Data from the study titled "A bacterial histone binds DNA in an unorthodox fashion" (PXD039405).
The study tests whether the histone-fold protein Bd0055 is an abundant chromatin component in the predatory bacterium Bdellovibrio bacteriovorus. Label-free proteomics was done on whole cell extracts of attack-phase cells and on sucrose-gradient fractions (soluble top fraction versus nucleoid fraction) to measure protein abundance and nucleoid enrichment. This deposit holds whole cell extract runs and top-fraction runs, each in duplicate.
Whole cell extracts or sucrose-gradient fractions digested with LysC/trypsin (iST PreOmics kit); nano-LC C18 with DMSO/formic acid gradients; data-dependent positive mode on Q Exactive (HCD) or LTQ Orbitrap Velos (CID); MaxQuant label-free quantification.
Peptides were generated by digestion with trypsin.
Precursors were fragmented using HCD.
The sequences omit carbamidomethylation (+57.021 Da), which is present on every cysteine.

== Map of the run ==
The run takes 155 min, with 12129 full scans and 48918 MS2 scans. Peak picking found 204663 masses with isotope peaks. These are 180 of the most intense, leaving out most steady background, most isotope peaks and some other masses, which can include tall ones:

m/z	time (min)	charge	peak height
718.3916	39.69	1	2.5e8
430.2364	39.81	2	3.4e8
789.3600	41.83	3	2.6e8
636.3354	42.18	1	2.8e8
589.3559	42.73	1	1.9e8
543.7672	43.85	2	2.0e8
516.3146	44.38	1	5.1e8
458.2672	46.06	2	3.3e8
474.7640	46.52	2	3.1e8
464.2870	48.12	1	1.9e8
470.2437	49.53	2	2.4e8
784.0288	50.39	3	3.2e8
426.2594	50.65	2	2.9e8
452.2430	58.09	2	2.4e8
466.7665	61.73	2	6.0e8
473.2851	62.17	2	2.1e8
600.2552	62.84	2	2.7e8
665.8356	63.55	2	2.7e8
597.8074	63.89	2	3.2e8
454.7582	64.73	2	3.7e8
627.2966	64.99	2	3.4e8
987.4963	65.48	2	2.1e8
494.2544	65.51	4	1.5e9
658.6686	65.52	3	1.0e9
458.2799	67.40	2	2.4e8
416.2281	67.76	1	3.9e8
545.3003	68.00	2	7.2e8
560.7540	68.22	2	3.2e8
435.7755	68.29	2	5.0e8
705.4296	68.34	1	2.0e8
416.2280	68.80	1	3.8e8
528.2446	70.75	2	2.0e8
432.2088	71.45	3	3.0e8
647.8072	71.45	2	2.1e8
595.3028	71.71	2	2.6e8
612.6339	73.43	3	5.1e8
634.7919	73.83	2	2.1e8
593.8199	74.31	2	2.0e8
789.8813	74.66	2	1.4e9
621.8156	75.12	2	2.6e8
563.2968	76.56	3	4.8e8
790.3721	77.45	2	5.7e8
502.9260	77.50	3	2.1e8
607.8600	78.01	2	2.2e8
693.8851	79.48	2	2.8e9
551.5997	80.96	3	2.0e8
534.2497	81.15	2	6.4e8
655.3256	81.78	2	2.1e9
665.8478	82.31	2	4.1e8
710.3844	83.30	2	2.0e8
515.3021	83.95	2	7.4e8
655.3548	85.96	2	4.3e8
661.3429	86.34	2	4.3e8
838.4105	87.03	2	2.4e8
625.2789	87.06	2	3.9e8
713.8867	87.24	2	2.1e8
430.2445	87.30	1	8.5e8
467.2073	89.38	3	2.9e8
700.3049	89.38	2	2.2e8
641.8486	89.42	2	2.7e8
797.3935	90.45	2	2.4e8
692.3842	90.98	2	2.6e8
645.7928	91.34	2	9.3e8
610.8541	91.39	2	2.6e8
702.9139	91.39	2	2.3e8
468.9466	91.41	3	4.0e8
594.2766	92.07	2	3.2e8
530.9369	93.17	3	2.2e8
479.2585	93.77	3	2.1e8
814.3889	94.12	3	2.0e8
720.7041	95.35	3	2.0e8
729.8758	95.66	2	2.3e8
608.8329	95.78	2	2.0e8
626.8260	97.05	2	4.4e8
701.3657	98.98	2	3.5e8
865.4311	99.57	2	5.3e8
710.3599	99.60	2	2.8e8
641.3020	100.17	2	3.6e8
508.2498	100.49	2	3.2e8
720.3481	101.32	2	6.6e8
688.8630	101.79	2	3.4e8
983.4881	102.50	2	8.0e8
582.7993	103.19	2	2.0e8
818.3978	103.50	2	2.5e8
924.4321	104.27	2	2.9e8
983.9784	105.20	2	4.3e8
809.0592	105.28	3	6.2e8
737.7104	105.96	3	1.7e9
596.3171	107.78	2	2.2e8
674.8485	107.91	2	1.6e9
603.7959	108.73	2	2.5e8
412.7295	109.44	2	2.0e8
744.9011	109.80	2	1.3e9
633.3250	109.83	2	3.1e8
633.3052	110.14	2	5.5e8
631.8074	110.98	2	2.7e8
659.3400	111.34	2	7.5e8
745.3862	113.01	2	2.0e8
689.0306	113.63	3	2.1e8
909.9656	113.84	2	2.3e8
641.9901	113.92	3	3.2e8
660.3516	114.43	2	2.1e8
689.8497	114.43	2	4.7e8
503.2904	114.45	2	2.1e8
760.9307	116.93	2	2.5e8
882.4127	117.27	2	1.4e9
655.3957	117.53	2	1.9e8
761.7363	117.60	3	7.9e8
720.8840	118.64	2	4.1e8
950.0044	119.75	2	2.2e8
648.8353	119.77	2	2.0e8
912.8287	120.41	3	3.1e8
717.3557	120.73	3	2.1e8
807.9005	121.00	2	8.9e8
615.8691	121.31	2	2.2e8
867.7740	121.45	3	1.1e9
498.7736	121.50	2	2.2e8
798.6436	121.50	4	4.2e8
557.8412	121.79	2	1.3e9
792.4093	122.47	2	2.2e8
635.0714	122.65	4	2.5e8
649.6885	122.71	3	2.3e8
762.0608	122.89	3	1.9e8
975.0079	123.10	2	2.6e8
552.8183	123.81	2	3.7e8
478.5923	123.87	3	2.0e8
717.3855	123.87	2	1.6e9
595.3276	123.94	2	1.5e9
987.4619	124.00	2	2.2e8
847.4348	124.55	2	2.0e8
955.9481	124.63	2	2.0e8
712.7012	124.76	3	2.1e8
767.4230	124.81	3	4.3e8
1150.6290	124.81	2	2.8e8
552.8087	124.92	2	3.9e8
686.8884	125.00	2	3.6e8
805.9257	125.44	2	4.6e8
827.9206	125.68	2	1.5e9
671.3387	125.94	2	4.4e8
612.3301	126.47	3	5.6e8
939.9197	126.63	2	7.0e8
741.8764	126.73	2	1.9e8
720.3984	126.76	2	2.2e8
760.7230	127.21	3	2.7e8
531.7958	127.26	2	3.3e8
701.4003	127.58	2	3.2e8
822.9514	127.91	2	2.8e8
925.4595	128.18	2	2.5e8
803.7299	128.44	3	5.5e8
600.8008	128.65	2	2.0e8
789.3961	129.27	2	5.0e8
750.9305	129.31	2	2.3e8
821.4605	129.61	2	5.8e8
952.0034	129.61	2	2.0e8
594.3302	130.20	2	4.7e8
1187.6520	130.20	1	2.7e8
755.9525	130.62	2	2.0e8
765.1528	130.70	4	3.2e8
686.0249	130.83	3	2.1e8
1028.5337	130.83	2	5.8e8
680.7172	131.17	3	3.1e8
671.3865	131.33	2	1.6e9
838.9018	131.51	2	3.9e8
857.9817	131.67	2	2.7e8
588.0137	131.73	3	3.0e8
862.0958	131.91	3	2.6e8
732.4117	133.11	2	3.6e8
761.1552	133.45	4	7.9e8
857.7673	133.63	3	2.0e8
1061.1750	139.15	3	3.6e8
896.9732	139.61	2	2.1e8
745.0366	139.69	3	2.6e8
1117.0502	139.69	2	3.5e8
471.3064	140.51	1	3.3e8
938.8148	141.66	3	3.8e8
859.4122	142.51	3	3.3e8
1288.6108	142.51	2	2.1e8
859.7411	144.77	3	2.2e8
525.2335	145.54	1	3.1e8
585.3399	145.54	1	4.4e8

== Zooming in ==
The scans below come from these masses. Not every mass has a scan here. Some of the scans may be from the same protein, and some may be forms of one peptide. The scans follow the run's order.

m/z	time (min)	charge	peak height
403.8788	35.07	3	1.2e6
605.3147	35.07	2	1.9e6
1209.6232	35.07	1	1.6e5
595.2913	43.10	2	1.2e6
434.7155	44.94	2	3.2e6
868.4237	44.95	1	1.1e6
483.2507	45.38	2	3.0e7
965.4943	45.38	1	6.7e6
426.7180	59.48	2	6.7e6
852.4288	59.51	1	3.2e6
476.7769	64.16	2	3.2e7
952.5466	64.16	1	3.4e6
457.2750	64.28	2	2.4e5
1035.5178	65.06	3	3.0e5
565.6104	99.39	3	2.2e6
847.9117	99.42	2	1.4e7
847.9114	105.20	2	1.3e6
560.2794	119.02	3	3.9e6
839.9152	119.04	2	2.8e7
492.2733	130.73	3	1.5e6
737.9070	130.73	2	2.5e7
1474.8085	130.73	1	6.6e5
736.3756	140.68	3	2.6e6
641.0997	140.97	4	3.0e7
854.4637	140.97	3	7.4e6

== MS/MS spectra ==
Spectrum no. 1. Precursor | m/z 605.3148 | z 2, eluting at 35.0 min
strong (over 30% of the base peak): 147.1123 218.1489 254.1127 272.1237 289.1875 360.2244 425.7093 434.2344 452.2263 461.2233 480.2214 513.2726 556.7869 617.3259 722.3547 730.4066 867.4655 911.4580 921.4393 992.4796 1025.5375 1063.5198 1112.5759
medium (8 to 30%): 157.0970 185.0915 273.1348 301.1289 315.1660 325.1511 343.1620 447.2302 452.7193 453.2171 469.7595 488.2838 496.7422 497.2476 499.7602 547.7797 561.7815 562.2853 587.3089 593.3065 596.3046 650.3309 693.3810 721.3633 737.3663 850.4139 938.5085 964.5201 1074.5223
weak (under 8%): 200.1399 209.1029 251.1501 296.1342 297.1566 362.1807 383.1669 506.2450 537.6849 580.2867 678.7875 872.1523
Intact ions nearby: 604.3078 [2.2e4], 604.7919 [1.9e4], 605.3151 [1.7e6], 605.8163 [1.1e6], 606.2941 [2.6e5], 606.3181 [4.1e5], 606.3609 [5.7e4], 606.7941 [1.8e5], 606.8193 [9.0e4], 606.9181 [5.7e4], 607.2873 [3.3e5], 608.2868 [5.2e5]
Candidates:
1. PSSAHLEQAAAK (confidence 99%)
Interpreted peaks:
y_1	147.1123
a_2	157.0970
b_2	185.0915
y_2-H2O	200.1399
internal-AH	209.1029
y_2	218.1489
internal-HL	251.1501
b_3-H2O	254.1127
b_3	272.1237
y_3	289.1875
internal-SAH	296.1342
b_6^2+	297.1566
a_4	315.1660
b_4-H2O	325.1511
b_4	343.1620
y_4	360.2244
internal-SSAH	383.1669
b_8^2+	425.7093
y_8^2+	434.2344
b_9-H2O^2+	452.2263
b_9-NH3^2+	452.7193
b_9^2+	461.2233
y_9^2+	469.7595
b_5	480.2214
y_5	488.2838
b_10^2+	496.7422
b_10^2+ iso1	497.2476
y_10^2+	513.2726
y_11-H2O^2+	547.7797
y_11^2+	556.7869
b_6	593.3065
precursor-H2O^2+	596.3046
y_6	617.3259
b_7	722.3547
y_7	730.4066
b_8	850.4139
y_8	867.4655
b_9	921.4393
y_9	938.5085
b_10	992.4796
y_10	1025.5375
b_11	1063.5198
y_11	1112.5759

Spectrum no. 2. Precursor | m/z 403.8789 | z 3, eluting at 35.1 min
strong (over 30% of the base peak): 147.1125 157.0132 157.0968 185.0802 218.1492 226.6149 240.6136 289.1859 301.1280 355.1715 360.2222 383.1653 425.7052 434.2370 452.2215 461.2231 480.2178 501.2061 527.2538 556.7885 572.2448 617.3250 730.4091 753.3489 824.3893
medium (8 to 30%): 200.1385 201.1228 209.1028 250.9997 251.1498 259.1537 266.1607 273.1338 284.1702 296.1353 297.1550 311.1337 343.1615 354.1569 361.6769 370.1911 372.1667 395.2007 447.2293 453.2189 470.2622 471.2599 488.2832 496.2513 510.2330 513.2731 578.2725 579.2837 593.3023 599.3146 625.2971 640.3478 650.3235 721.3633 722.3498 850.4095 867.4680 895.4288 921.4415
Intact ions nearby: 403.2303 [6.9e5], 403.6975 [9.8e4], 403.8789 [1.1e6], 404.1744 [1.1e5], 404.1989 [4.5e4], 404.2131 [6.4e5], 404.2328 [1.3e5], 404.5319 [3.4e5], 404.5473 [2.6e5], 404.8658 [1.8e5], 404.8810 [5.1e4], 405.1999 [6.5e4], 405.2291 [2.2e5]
Same neutral mass as scan 1, in a different charge state and at about the same time. Recurring here: that scan's y_4, y_5, y_6, y_7, y_8, y_8^2+, y_10^2+ and y_11^2+.
Candidates:
1. PSSAHLEQAAAK (confidence 99%)
Interpreted peaks:
y_1	147.1125
a_2	157.0968
y_2-H2O	200.1385
y_2-NH3	201.1228
internal-AH	209.1028
y_2	218.1492
b_5^2+	240.6136
internal-HL	251.1498
y_3	289.1859
internal-SAH	296.1353
b_6^2+	297.1550
b_4	343.1615
y_4	360.2222
b_7^2+	361.6769
internal-SSAH	383.1653
b_8^2+	425.7052
y_8^2+	434.2370
b_9-H2O^2+	452.2215
b_9^2+	461.2231
y_5-NH3	471.2599
b_5	480.2178
y_5	488.2832
y_10^2+	513.2731
y_11^2+	556.7885
b_6	593.3023
y_6-H2O	599.3146
y_6	617.3250
b_7	722.3498
y_7	730.4091
b_8	850.4095
y_8	867.4680
b_9	921.4415

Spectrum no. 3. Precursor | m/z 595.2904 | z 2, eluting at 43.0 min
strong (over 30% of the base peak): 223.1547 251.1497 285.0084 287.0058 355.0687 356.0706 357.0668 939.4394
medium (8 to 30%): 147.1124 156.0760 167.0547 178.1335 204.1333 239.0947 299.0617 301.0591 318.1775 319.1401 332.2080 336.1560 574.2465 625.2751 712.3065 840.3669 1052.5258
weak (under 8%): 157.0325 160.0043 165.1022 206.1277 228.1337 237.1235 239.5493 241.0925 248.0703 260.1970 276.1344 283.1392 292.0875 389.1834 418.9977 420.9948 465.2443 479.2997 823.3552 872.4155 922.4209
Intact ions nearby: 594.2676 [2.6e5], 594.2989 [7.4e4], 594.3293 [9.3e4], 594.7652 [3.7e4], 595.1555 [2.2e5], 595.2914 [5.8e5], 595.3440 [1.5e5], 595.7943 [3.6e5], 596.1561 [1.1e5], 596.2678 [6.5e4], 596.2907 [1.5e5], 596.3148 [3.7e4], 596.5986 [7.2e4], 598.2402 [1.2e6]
Candidates:
1. HIVQSCFNGK (confidence 99%)
Interpreted peaks:
y_1	147.1124
y_2	204.1333
a_2	223.1547
internal-VQ	228.1337
internal-SC	248.0703
b_2	251.1497
y_3	318.1775
internal-FNG	319.1401
b_3-H2O	332.2080
y_4	465.2443
y_5	625.2751
y_6	712.3065
y_7	840.3669
b_7	872.4155
y_8	939.4394
y_9	1052.5258

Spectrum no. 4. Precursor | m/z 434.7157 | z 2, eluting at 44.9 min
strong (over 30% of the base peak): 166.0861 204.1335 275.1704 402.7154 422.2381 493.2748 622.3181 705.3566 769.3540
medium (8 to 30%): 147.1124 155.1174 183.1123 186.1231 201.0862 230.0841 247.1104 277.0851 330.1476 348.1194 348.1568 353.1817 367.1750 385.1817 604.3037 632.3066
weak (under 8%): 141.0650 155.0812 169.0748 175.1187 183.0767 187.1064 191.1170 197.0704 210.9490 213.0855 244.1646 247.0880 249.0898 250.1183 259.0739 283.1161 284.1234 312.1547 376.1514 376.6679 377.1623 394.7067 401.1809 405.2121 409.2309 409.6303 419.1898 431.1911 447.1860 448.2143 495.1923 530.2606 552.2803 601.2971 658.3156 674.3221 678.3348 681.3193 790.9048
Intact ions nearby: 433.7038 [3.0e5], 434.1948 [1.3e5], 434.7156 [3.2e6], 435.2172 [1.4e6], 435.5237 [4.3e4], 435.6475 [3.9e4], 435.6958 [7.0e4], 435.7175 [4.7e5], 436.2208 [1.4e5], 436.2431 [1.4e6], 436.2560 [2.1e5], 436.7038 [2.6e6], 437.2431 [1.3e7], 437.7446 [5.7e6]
Candidates:
1. VM[Oxidation]EAFAGK (confidence 99%)
Interpreted peaks:
y_1	147.1124
internal-EA-H2O	183.0767
b_2-CH4SO	183.1123
y_2-H2O	186.1231
y_2-NH3	187.1064
internal-EA	201.0862
y_2	204.1335
b_2	247.1104
internal-M[Oxidation]E-CO	249.0898
internal-M[Oxidation]E-H2O	259.0739
y_3	275.1704
internal-M[Oxidation]E	277.0851
b_3-CH4SO	312.1547
internal-M[Oxidation]EA	348.1194
a_3	348.1568
y_7-CH4SO^2+	353.1817
b_3	376.1514
y_7-NH3^2+	376.6679
y_7^2+	385.1817
precursor-CH4SO^2+	402.7154
y_4-NH3	405.2121
internal-EAFA	419.1898
y_4	422.2381
b_4	447.1860
y_5	493.2748
internal-M[Oxidation]EAF	495.1923
b_5-CH4SO	530.2606
b_6-CH4SO	601.2971
y_6-H2O	604.3037
y_6	622.3181
b_7-CH4SO	658.3156
y_7-CH4SO	705.3566
y_7	769.3540

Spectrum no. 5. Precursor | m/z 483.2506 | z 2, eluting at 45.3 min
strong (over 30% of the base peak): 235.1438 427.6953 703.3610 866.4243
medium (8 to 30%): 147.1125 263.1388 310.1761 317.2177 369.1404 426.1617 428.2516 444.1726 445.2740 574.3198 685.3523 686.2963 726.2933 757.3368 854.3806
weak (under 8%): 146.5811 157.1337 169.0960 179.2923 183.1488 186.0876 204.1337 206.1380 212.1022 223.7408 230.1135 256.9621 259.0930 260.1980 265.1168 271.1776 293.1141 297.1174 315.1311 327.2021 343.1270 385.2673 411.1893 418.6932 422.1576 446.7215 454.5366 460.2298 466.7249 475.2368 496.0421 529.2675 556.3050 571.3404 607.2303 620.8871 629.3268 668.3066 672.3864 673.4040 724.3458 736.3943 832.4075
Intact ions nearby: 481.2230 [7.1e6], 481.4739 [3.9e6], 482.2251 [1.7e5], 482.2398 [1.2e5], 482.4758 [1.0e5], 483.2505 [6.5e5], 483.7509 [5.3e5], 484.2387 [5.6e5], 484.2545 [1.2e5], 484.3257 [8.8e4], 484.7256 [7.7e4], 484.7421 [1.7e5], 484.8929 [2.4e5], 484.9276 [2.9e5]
Candidates:
1. VYEEQGIK (confidence 99%)
Interpreted peaks:
y_1	147.1125
internal-QG	186.0876
a_2	235.1438
internal-EE	259.0930
y_2	260.1980
b_2	263.1388
internal-YE-CO	265.1168
internal-YE	293.1141
internal-EQG-H2O	297.1174
internal-EQG	315.1311
y_3	317.2177
internal-YEE	422.1576
y_4-NH3	428.2516
internal-EEQG	444.1726
y_4	445.2740
y_5-H2O	556.3050
y_5	574.3198
y_6-H2O	685.3523
y_6	703.3610
y_7	866.4243

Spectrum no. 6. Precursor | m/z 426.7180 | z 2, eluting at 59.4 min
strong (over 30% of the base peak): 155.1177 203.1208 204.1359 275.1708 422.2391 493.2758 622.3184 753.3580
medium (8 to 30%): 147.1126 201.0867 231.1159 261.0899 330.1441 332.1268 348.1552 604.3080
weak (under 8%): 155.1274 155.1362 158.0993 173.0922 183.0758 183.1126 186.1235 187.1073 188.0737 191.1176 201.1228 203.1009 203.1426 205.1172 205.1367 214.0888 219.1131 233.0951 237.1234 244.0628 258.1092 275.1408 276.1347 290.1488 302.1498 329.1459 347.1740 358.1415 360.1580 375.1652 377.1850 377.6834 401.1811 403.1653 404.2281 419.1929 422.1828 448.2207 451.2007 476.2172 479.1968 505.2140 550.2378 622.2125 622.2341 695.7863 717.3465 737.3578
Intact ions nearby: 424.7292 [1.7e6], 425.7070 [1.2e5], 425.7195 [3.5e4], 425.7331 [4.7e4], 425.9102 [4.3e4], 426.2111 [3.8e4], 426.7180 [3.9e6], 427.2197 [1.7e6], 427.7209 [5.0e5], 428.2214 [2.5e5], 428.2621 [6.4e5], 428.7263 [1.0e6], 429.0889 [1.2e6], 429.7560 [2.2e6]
Against scan 4, this peptide measures about 16.00 Da lighter. Recurring here: that scan's y_1, y_2, y_3, y_4, y_5 and y_6. Shifted by that mass, divided by the ion's charge: that scan's b_2 to 231.1159, b_3 to 360.1580, y_7 to 753.3580, y_7^2+ to 377.1850.
Candidates:
1. VMEAFAGK (confidence 99%)
Interpreted peaks:
y_1	147.1126
internal-EA-CO	173.0922
internal-EA-H2O	183.0758
y_2-H2O	186.1235
y_2-NH3	187.1073
internal-AF-CO	191.1176
internal-EA	201.0867
a_2	203.1208
y_2	204.1359
y_2 iso1	205.1367
internal-AF	219.1131
b_2	231.1159
internal-ME-CO	233.0951
internal-ME	261.0899
y_3	275.1708
internal-FAG	276.1347
internal-AFA	290.1488
internal-EAF-H2O	330.1441
internal-MEA	332.1268
internal-EAF	348.1552
b_3	360.1580
y_7^2+	377.1850
y_4-H2O	404.2281
internal-EAFA	419.1929
y_4	422.2391
internal-MEAF	479.1968
y_5	493.2758
y_6-H2O	604.3080
y_6	622.3184
y_7	753.3580

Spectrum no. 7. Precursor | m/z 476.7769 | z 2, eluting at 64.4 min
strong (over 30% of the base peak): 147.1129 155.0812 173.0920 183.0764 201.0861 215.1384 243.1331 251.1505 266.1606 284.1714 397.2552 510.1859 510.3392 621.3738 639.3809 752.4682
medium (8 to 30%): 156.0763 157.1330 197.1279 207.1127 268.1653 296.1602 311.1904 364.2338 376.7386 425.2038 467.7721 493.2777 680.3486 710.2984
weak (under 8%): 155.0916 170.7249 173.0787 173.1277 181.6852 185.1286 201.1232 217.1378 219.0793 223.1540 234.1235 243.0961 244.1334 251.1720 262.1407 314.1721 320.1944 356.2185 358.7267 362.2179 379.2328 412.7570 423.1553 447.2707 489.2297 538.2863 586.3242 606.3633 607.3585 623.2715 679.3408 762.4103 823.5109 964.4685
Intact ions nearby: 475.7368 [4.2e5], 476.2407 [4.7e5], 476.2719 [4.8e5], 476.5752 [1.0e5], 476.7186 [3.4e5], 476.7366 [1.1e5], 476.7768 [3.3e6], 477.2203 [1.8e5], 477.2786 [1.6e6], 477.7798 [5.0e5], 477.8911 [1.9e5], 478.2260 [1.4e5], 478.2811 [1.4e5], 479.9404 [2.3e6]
Candidates:
1. EALELLHK (confidence 99%)
Interpreted peaks:
y_1	147.1129
internal-AL-CO	157.1330
a_2	173.0920
b_2-H2O	183.0764
internal-AL	185.1286
b_2	201.0861
internal-LE-CO	215.1384
internal-LH-CO	223.1540
internal-LE	243.1331
internal-LH	251.1505
y_2-H2O	266.1606
y_2	284.1714
b_3-H2O	296.1602
y_5-H2O^2+	311.1904
b_3	314.1721
y_5^2+	320.1944
internal-LEL	356.2185
internal-LLH	364.2338
y_6^2+	376.7386
y_3	397.2552
b_4-H2O	425.2038
precursor-H2O^2+	467.7721
internal-ELLH	493.2777
y_4	510.3392
b_5-H2O	538.2863
y_5-H2O	621.3738
y_5	639.3809
y_6	752.4682
y_7	823.5109

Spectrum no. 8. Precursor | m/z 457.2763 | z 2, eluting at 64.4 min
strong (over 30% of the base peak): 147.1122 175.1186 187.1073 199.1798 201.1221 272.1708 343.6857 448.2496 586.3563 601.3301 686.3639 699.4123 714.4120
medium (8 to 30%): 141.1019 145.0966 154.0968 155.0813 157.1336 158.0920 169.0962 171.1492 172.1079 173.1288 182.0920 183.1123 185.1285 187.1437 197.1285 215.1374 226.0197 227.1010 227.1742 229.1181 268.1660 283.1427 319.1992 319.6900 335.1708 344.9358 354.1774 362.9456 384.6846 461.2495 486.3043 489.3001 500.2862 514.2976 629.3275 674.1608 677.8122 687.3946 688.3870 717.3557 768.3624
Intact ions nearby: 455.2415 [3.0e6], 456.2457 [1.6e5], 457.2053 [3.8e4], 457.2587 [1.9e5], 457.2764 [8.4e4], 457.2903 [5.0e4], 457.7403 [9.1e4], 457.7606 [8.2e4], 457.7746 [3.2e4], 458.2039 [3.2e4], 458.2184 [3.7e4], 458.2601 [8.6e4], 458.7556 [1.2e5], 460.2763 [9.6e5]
Candidates:
1. LTNVLTPR (confidence 95%)
Interpreted peaks:
y_1-NH3	158.0920
y_1	175.1186
a_2	187.1437
b_2-H2O	197.1285
b_2	215.1374
y_2	272.1708
y_4	486.3043
y_6	699.4123

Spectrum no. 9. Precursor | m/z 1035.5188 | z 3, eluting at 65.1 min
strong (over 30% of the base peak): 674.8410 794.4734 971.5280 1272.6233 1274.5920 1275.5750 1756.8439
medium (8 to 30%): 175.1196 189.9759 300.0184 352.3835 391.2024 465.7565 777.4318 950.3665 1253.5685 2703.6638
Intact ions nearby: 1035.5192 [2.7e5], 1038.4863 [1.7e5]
Candidates: unidentified

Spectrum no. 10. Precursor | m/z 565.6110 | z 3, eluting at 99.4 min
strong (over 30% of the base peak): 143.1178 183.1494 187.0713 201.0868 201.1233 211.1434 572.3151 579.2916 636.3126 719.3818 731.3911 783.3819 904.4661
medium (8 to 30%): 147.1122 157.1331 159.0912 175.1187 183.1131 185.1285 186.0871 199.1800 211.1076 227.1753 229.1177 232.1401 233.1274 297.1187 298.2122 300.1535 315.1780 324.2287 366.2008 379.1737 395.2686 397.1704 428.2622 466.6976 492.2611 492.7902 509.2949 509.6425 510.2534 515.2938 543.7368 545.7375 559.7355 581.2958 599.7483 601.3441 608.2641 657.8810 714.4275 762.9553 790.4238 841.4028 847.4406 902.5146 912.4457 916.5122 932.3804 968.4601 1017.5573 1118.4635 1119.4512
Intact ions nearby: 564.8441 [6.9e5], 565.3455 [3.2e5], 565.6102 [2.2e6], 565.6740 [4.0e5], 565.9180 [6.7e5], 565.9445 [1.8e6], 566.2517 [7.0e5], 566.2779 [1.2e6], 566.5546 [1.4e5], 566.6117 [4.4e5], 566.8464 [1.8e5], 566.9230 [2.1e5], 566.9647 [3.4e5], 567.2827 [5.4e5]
Candidates:
1. EVGELAQGGAFGSIM[Oxidation]GR (confidence 99%)
Interpreted peaks:
y_1	175.1187
internal-GGA	186.0871
a_2	201.1233
b_2-H2O	211.1076
b_2	229.1177
y_2	232.1401
internal-GEL	300.1535
y_3-CH4SO	315.1780
y_3	379.1737
b_4-H2O	397.1704
y_4-CH4SO	428.2622
y_4	492.2611
b_5-H2O	510.2534
y_5-CH4SO	515.2938
y_6-CH4SO	572.3151
y_5	579.2916
b_6-H2O	581.2958
y_6	636.3126
y_7-CH4SO	719.3818
y_7	783.3819
y_8-CH4SO	790.4238
b_9	841.4028
y_9-CH4SO	847.4406
y_10-CH4SO	904.4661
b_10	912.4457
y_10	968.4601

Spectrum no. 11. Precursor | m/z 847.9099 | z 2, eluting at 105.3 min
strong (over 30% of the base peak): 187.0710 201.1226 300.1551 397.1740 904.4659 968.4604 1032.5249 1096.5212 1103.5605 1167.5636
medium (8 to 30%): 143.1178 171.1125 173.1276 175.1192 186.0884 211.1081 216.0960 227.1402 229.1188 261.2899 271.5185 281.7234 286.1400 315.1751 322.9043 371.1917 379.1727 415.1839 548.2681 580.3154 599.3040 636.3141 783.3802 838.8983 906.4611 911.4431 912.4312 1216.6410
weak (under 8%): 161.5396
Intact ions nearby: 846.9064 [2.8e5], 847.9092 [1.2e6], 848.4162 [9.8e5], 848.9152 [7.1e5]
Same neutral mass as scan 10, in a different charge state, but 6 min later. The peaks in common include that scan's b_2, b_10, y_1, y_3, y_6, y_7 and y_10.
Candidates:
1. EVGELAQGGAFGSIM[Oxidation]GR (confidence 99%)
Interpreted peaks:
y_1	175.1192
internal-QG	186.0884
internal-GE	187.0710
a_2	201.1226
b_2-H2O	211.1081
b_2	229.1188
b_3	286.1400
internal-GEL	300.1551
y_3-CH4SO	315.1751
internal-GELA	371.1917
y_3	379.1727
b_4-H2O	397.1740
b_4	415.1839
b_6	599.3040
y_6	636.3141
y_7	783.3802
precursor-H2O^2+	838.8983
y_10-CH4SO	904.4659
y_9	911.4431
b_10	912.4312
y_10	968.4604
y_11-CH4SO	1032.5249
y_11	1096.5212
y_12-CH4SO	1103.5605
y_12	1167.5636
y_13-CH4SO	1216.6410

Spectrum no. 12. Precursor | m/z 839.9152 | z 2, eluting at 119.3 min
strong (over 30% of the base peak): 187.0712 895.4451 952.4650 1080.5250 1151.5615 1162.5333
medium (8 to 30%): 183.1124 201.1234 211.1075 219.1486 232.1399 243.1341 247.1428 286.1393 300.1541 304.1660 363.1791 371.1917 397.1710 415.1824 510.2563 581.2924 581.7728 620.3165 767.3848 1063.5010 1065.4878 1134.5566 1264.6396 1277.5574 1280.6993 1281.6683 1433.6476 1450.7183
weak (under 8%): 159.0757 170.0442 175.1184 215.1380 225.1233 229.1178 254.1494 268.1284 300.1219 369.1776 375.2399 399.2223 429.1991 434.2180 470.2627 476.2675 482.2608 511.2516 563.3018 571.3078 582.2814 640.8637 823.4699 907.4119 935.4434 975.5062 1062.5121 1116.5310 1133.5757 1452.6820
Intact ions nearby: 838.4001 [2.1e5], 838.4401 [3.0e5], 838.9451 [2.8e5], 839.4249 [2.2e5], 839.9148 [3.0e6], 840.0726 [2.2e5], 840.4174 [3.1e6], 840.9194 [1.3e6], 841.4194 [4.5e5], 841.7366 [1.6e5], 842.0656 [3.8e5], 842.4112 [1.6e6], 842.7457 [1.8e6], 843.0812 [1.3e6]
Against scan 11, this peptide measures about 15.99 Da lighter. Shared peaks include that scan's b_2, b_3, b_4 and y_1. Shifted by that mass: scan 11's y_3 to 363.1791, y_6 to 620.3165, y_7 to 767.3848, y_9 to 895.4451, y_10 to 952.4650.
Candidates:
1. EVGELAQGGAFGSIMGR (confidence 99%)
Interpreted peaks:
internal-GE-CO	159.0757
y_1	175.1184
internal-GE	187.0712
a_2	201.1234
b_2-H2O	211.1075
internal-EL-CO	215.1380
internal-EL-H2O	225.1233
b_2	229.1178
y_2	232.1399
internal-EL	243.1341
b_3-H2O	268.1284
b_3	286.1393
internal-GEL	300.1541
y_3	363.1791
internal-GELA	371.1917
b_4-H2O	397.1710
internal-VGEL	399.2223
b_4	415.1824
y_4	476.2675
b_5-H2O	510.2563
y_5	563.3018
b_6-H2O	581.2924
y_6	620.3165
y_7	767.3848
y_9	895.4451
y_10-NH3	935.4434
y_10	952.4650
y_11-H2O	1062.5121
y_11-NH3	1063.5010
y_11	1080.5250
b_12	1116.5310
y_12	1151.5615
y_13	1264.6396
y_15	1450.7183

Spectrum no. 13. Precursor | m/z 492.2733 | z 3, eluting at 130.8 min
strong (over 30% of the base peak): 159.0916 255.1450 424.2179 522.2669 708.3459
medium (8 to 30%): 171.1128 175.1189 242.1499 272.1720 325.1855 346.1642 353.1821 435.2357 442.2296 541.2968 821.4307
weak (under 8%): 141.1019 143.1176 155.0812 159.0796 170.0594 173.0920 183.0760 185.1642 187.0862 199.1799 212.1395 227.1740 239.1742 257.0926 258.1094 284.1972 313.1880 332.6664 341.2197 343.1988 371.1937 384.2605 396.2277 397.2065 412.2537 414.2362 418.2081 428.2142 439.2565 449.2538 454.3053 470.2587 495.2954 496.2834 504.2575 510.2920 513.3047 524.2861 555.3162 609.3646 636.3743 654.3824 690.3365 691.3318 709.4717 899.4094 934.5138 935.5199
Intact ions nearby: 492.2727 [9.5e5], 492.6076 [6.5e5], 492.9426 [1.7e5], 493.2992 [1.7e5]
Candidates:
1. EAGLAVIIWSYPR (confidence 99%)
Interpreted peaks:
internal-GL-CO	143.1176
imm W	159.0916
internal-GL	171.1128
a_2	173.0920
y_1	175.1189
b_2-H2O	183.0760
internal-II-CO	199.1799
internal-II	227.1740
internal-AGL	242.1499
y_2-NH3	255.1450
b_3	258.1094
y_2	272.1720
internal-LAV	284.1972
internal-AGLA	313.1880
internal-GLAV	341.2197
a_4	343.1988
y_5-NH3^2+	346.1642
b_4-H2O	353.1821
b_4	371.1937
a_5	414.2362
y_3-NH3	418.2081
b_5-H2O	424.2179
y_3	435.2357
b_5	442.2296
y_4-H2O	504.2575
a_6	513.3047
y_4	522.2669
b_6	541.2968
b_7-H2O	636.3743
b_7	654.3824
y_5-H2O	690.3365
y_5	708.3459
y_6	821.4307
y_7	934.5138

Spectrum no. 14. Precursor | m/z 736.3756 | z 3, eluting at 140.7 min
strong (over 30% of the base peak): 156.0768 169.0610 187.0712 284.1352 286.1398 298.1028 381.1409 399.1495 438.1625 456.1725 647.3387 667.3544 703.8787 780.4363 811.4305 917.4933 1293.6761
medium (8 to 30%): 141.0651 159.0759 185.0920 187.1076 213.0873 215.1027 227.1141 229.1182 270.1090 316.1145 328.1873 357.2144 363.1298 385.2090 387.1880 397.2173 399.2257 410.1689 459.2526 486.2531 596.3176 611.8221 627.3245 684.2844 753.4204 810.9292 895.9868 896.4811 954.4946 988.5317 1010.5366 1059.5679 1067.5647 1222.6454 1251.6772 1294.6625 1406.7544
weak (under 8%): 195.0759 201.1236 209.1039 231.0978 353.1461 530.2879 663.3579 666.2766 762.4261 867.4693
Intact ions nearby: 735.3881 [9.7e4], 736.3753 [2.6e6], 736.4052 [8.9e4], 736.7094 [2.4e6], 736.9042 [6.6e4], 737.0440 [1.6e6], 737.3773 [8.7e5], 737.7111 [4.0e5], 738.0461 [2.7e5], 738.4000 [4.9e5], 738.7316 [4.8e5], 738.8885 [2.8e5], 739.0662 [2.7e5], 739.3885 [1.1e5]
Candidates:
1. EGETGIDVIAYAAHIAAQLGAH (confidence 99%)
Interpreted peaks:
y_1	156.0768
a_2	159.0759
b_2-H2O	169.0610
b_2	187.0712
internal-DV-CO	187.1076
internal-ID-CO	201.1236
y_2-H2O	209.1039
internal-ET-H2O	213.0873
internal-DV	215.1027
y_2	227.1141
internal-ID	229.1182
internal-ET	231.0978
y_3	284.1352
internal-GID	286.1398
b_3-H2O	298.1028
b_3	316.1145
internal-IDV	328.1873
internal-GIDV	385.2090
internal-TGID	387.1880
y_4	397.2173
b_4-H2O	399.1495
internal-DVIA	399.2257
b_5-H2O	456.1725
y_9^2+	459.2526
y_10-NH3^2+	486.2531
y_11^2+	530.2879
y_6	596.3176
y_12^2+	611.8221
y_13^2+	647.3387
y_7	667.3544
b_7-H2O	684.2844
y_14^2+	703.8787
y_15^2+	753.4204
y_8	780.4363
y_16^2+	810.9292
y_16^2+ iso1	811.4305
y_17^2+	867.4693
y_18^2+	895.9868
y_18^2+ iso1	896.4811
y_9	917.4933
y_10	988.5317
y_11	1059.5679
y_12	1222.6454
y_13	1293.6761
y_14	1406.7544

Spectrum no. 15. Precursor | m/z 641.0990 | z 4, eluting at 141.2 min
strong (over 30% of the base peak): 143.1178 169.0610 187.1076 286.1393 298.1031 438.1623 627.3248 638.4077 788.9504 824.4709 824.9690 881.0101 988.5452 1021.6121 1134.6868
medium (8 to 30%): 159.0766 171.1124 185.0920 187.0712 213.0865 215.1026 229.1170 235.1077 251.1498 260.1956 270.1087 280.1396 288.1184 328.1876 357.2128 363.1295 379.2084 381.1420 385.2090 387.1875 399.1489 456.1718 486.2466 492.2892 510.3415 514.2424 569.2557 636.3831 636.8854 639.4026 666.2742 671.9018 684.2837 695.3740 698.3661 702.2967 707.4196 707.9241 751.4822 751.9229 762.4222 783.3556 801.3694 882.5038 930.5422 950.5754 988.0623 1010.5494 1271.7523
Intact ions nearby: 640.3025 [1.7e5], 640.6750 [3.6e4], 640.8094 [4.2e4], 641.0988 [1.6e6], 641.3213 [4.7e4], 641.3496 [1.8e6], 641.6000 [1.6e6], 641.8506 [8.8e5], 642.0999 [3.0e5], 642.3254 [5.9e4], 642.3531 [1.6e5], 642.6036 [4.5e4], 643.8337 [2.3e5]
Against scan 14, the neutral mass is about 354.26 Da heavier. Recurring here: scan 14's b_2. Shifted by that mass: that scan's y_1 to 510.3415 (y_4 here), y_3 to 638.4077 (y_6 here), y_4 to 751.4822 (y_7 here), y_6 to 950.5754 (y_9 here), y_7 to 1021.6121 (y_10 here).
Candidates:
1. EGETGIDVIAYAAHIAAQLGAHIIK (confidence 99%)
Interpreted peaks:
internal-GI-CO	143.1178
a_2	159.0766
b_2-H2O	169.0610
internal-GI	171.1124
b_2	187.0712
internal-DV-CO	187.1076
internal-DV	215.1026
internal-ID	229.1170
internal-AY	235.1077
internal-HI	251.1498
y_2	260.1956
internal-AAH	280.1396
internal-GID	286.1393
a_3	288.1184
b_3-H2O	298.1031
internal-IDV	328.1876
internal-LGAH	379.2084
internal-GIDV	385.2090
internal-TGID	387.1875
b_4-H2O	399.1489
b_5-H2O	456.1718
y_4	510.3415
b_6-H2O	569.2557
y_12^2+	636.3831
y_12^2+ iso1	636.8854
y_6	638.4077
y_13^2+	671.9018
b_7-H2O	684.2837
b_7	702.2967
y_14^2+	707.4196
y_14^2+ iso1	707.9241
y_7	751.4822
b_8-H2O	783.3556
y_15^2+	788.9504
b_8	801.3694
y_16^2+	824.4709
y_16^2+ iso1	824.9690
y_17^2+	881.0101
y_18^2+	930.5422
y_9	950.5754
y_19^2+	988.0623
y_10	1021.6121
y_11	1134.6868
y_12	1271.7523

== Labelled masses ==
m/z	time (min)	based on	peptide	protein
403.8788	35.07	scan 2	PSSAHLEQAAAK	fba
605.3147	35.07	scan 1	PSSAHLEQAAAK	fba
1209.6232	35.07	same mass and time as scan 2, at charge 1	PSSAHLEQAAAK	fba
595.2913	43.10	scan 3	HIVQSCFNGK	fba
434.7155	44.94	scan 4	VM[Oxidation]EAFAGK	fba
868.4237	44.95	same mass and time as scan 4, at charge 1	VM[Oxidation]EAFAGK	fba
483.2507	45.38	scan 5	VYEEQGIK	fba
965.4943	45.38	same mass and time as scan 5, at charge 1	VYEEQGIK	fba
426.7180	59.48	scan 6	VMEAFAGK	fba
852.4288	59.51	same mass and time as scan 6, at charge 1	VMEAFAGK	fba
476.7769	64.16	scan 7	EALELLHK	fba
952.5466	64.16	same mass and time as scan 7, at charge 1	EALELLHK	fba
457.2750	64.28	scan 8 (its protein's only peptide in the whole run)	LTNVLTPR	narL (rests on one peptide)
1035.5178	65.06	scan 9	unassigned	-
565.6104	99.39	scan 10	EVGELAQGGAFGSIM[Oxidation]GR	fba
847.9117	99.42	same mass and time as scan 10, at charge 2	EVGELAQGGAFGSIM[Oxidation]GR	fba
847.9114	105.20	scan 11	EVGELAQGGAFGSIM[Oxidation]GR	fba
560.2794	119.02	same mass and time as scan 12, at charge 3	EVGELAQGGAFGSIMGR	fba
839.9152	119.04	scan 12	EVGELAQGGAFGSIMGR	fba
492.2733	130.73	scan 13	EAGLAVIIWSYPR	fba
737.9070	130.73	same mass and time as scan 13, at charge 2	EAGLAVIIWSYPR	fba
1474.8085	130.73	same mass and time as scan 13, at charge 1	EAGLAVIIWSYPR	fba
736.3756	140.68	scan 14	EGETGIDVIAYAAHIAAQLGAH	fba
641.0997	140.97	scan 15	EGETGIDVIAYAAHIAAQLGAHIIK	fba
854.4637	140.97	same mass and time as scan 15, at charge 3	EGETGIDVIAYAAHIAAQLGAHIIK	fba

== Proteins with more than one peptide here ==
- Scans 1, 2, 3, 4, 5, 6, 7, 10, 11, 12, 13, 14 and 15: 9 peptides of fructose-bisphosphate aldolase (fba, Q6MKP8). These scans cover residues 161-173, 180-204, 207-218, 220-227, 237-246, 265-281 and 290-305 of its 307 residues.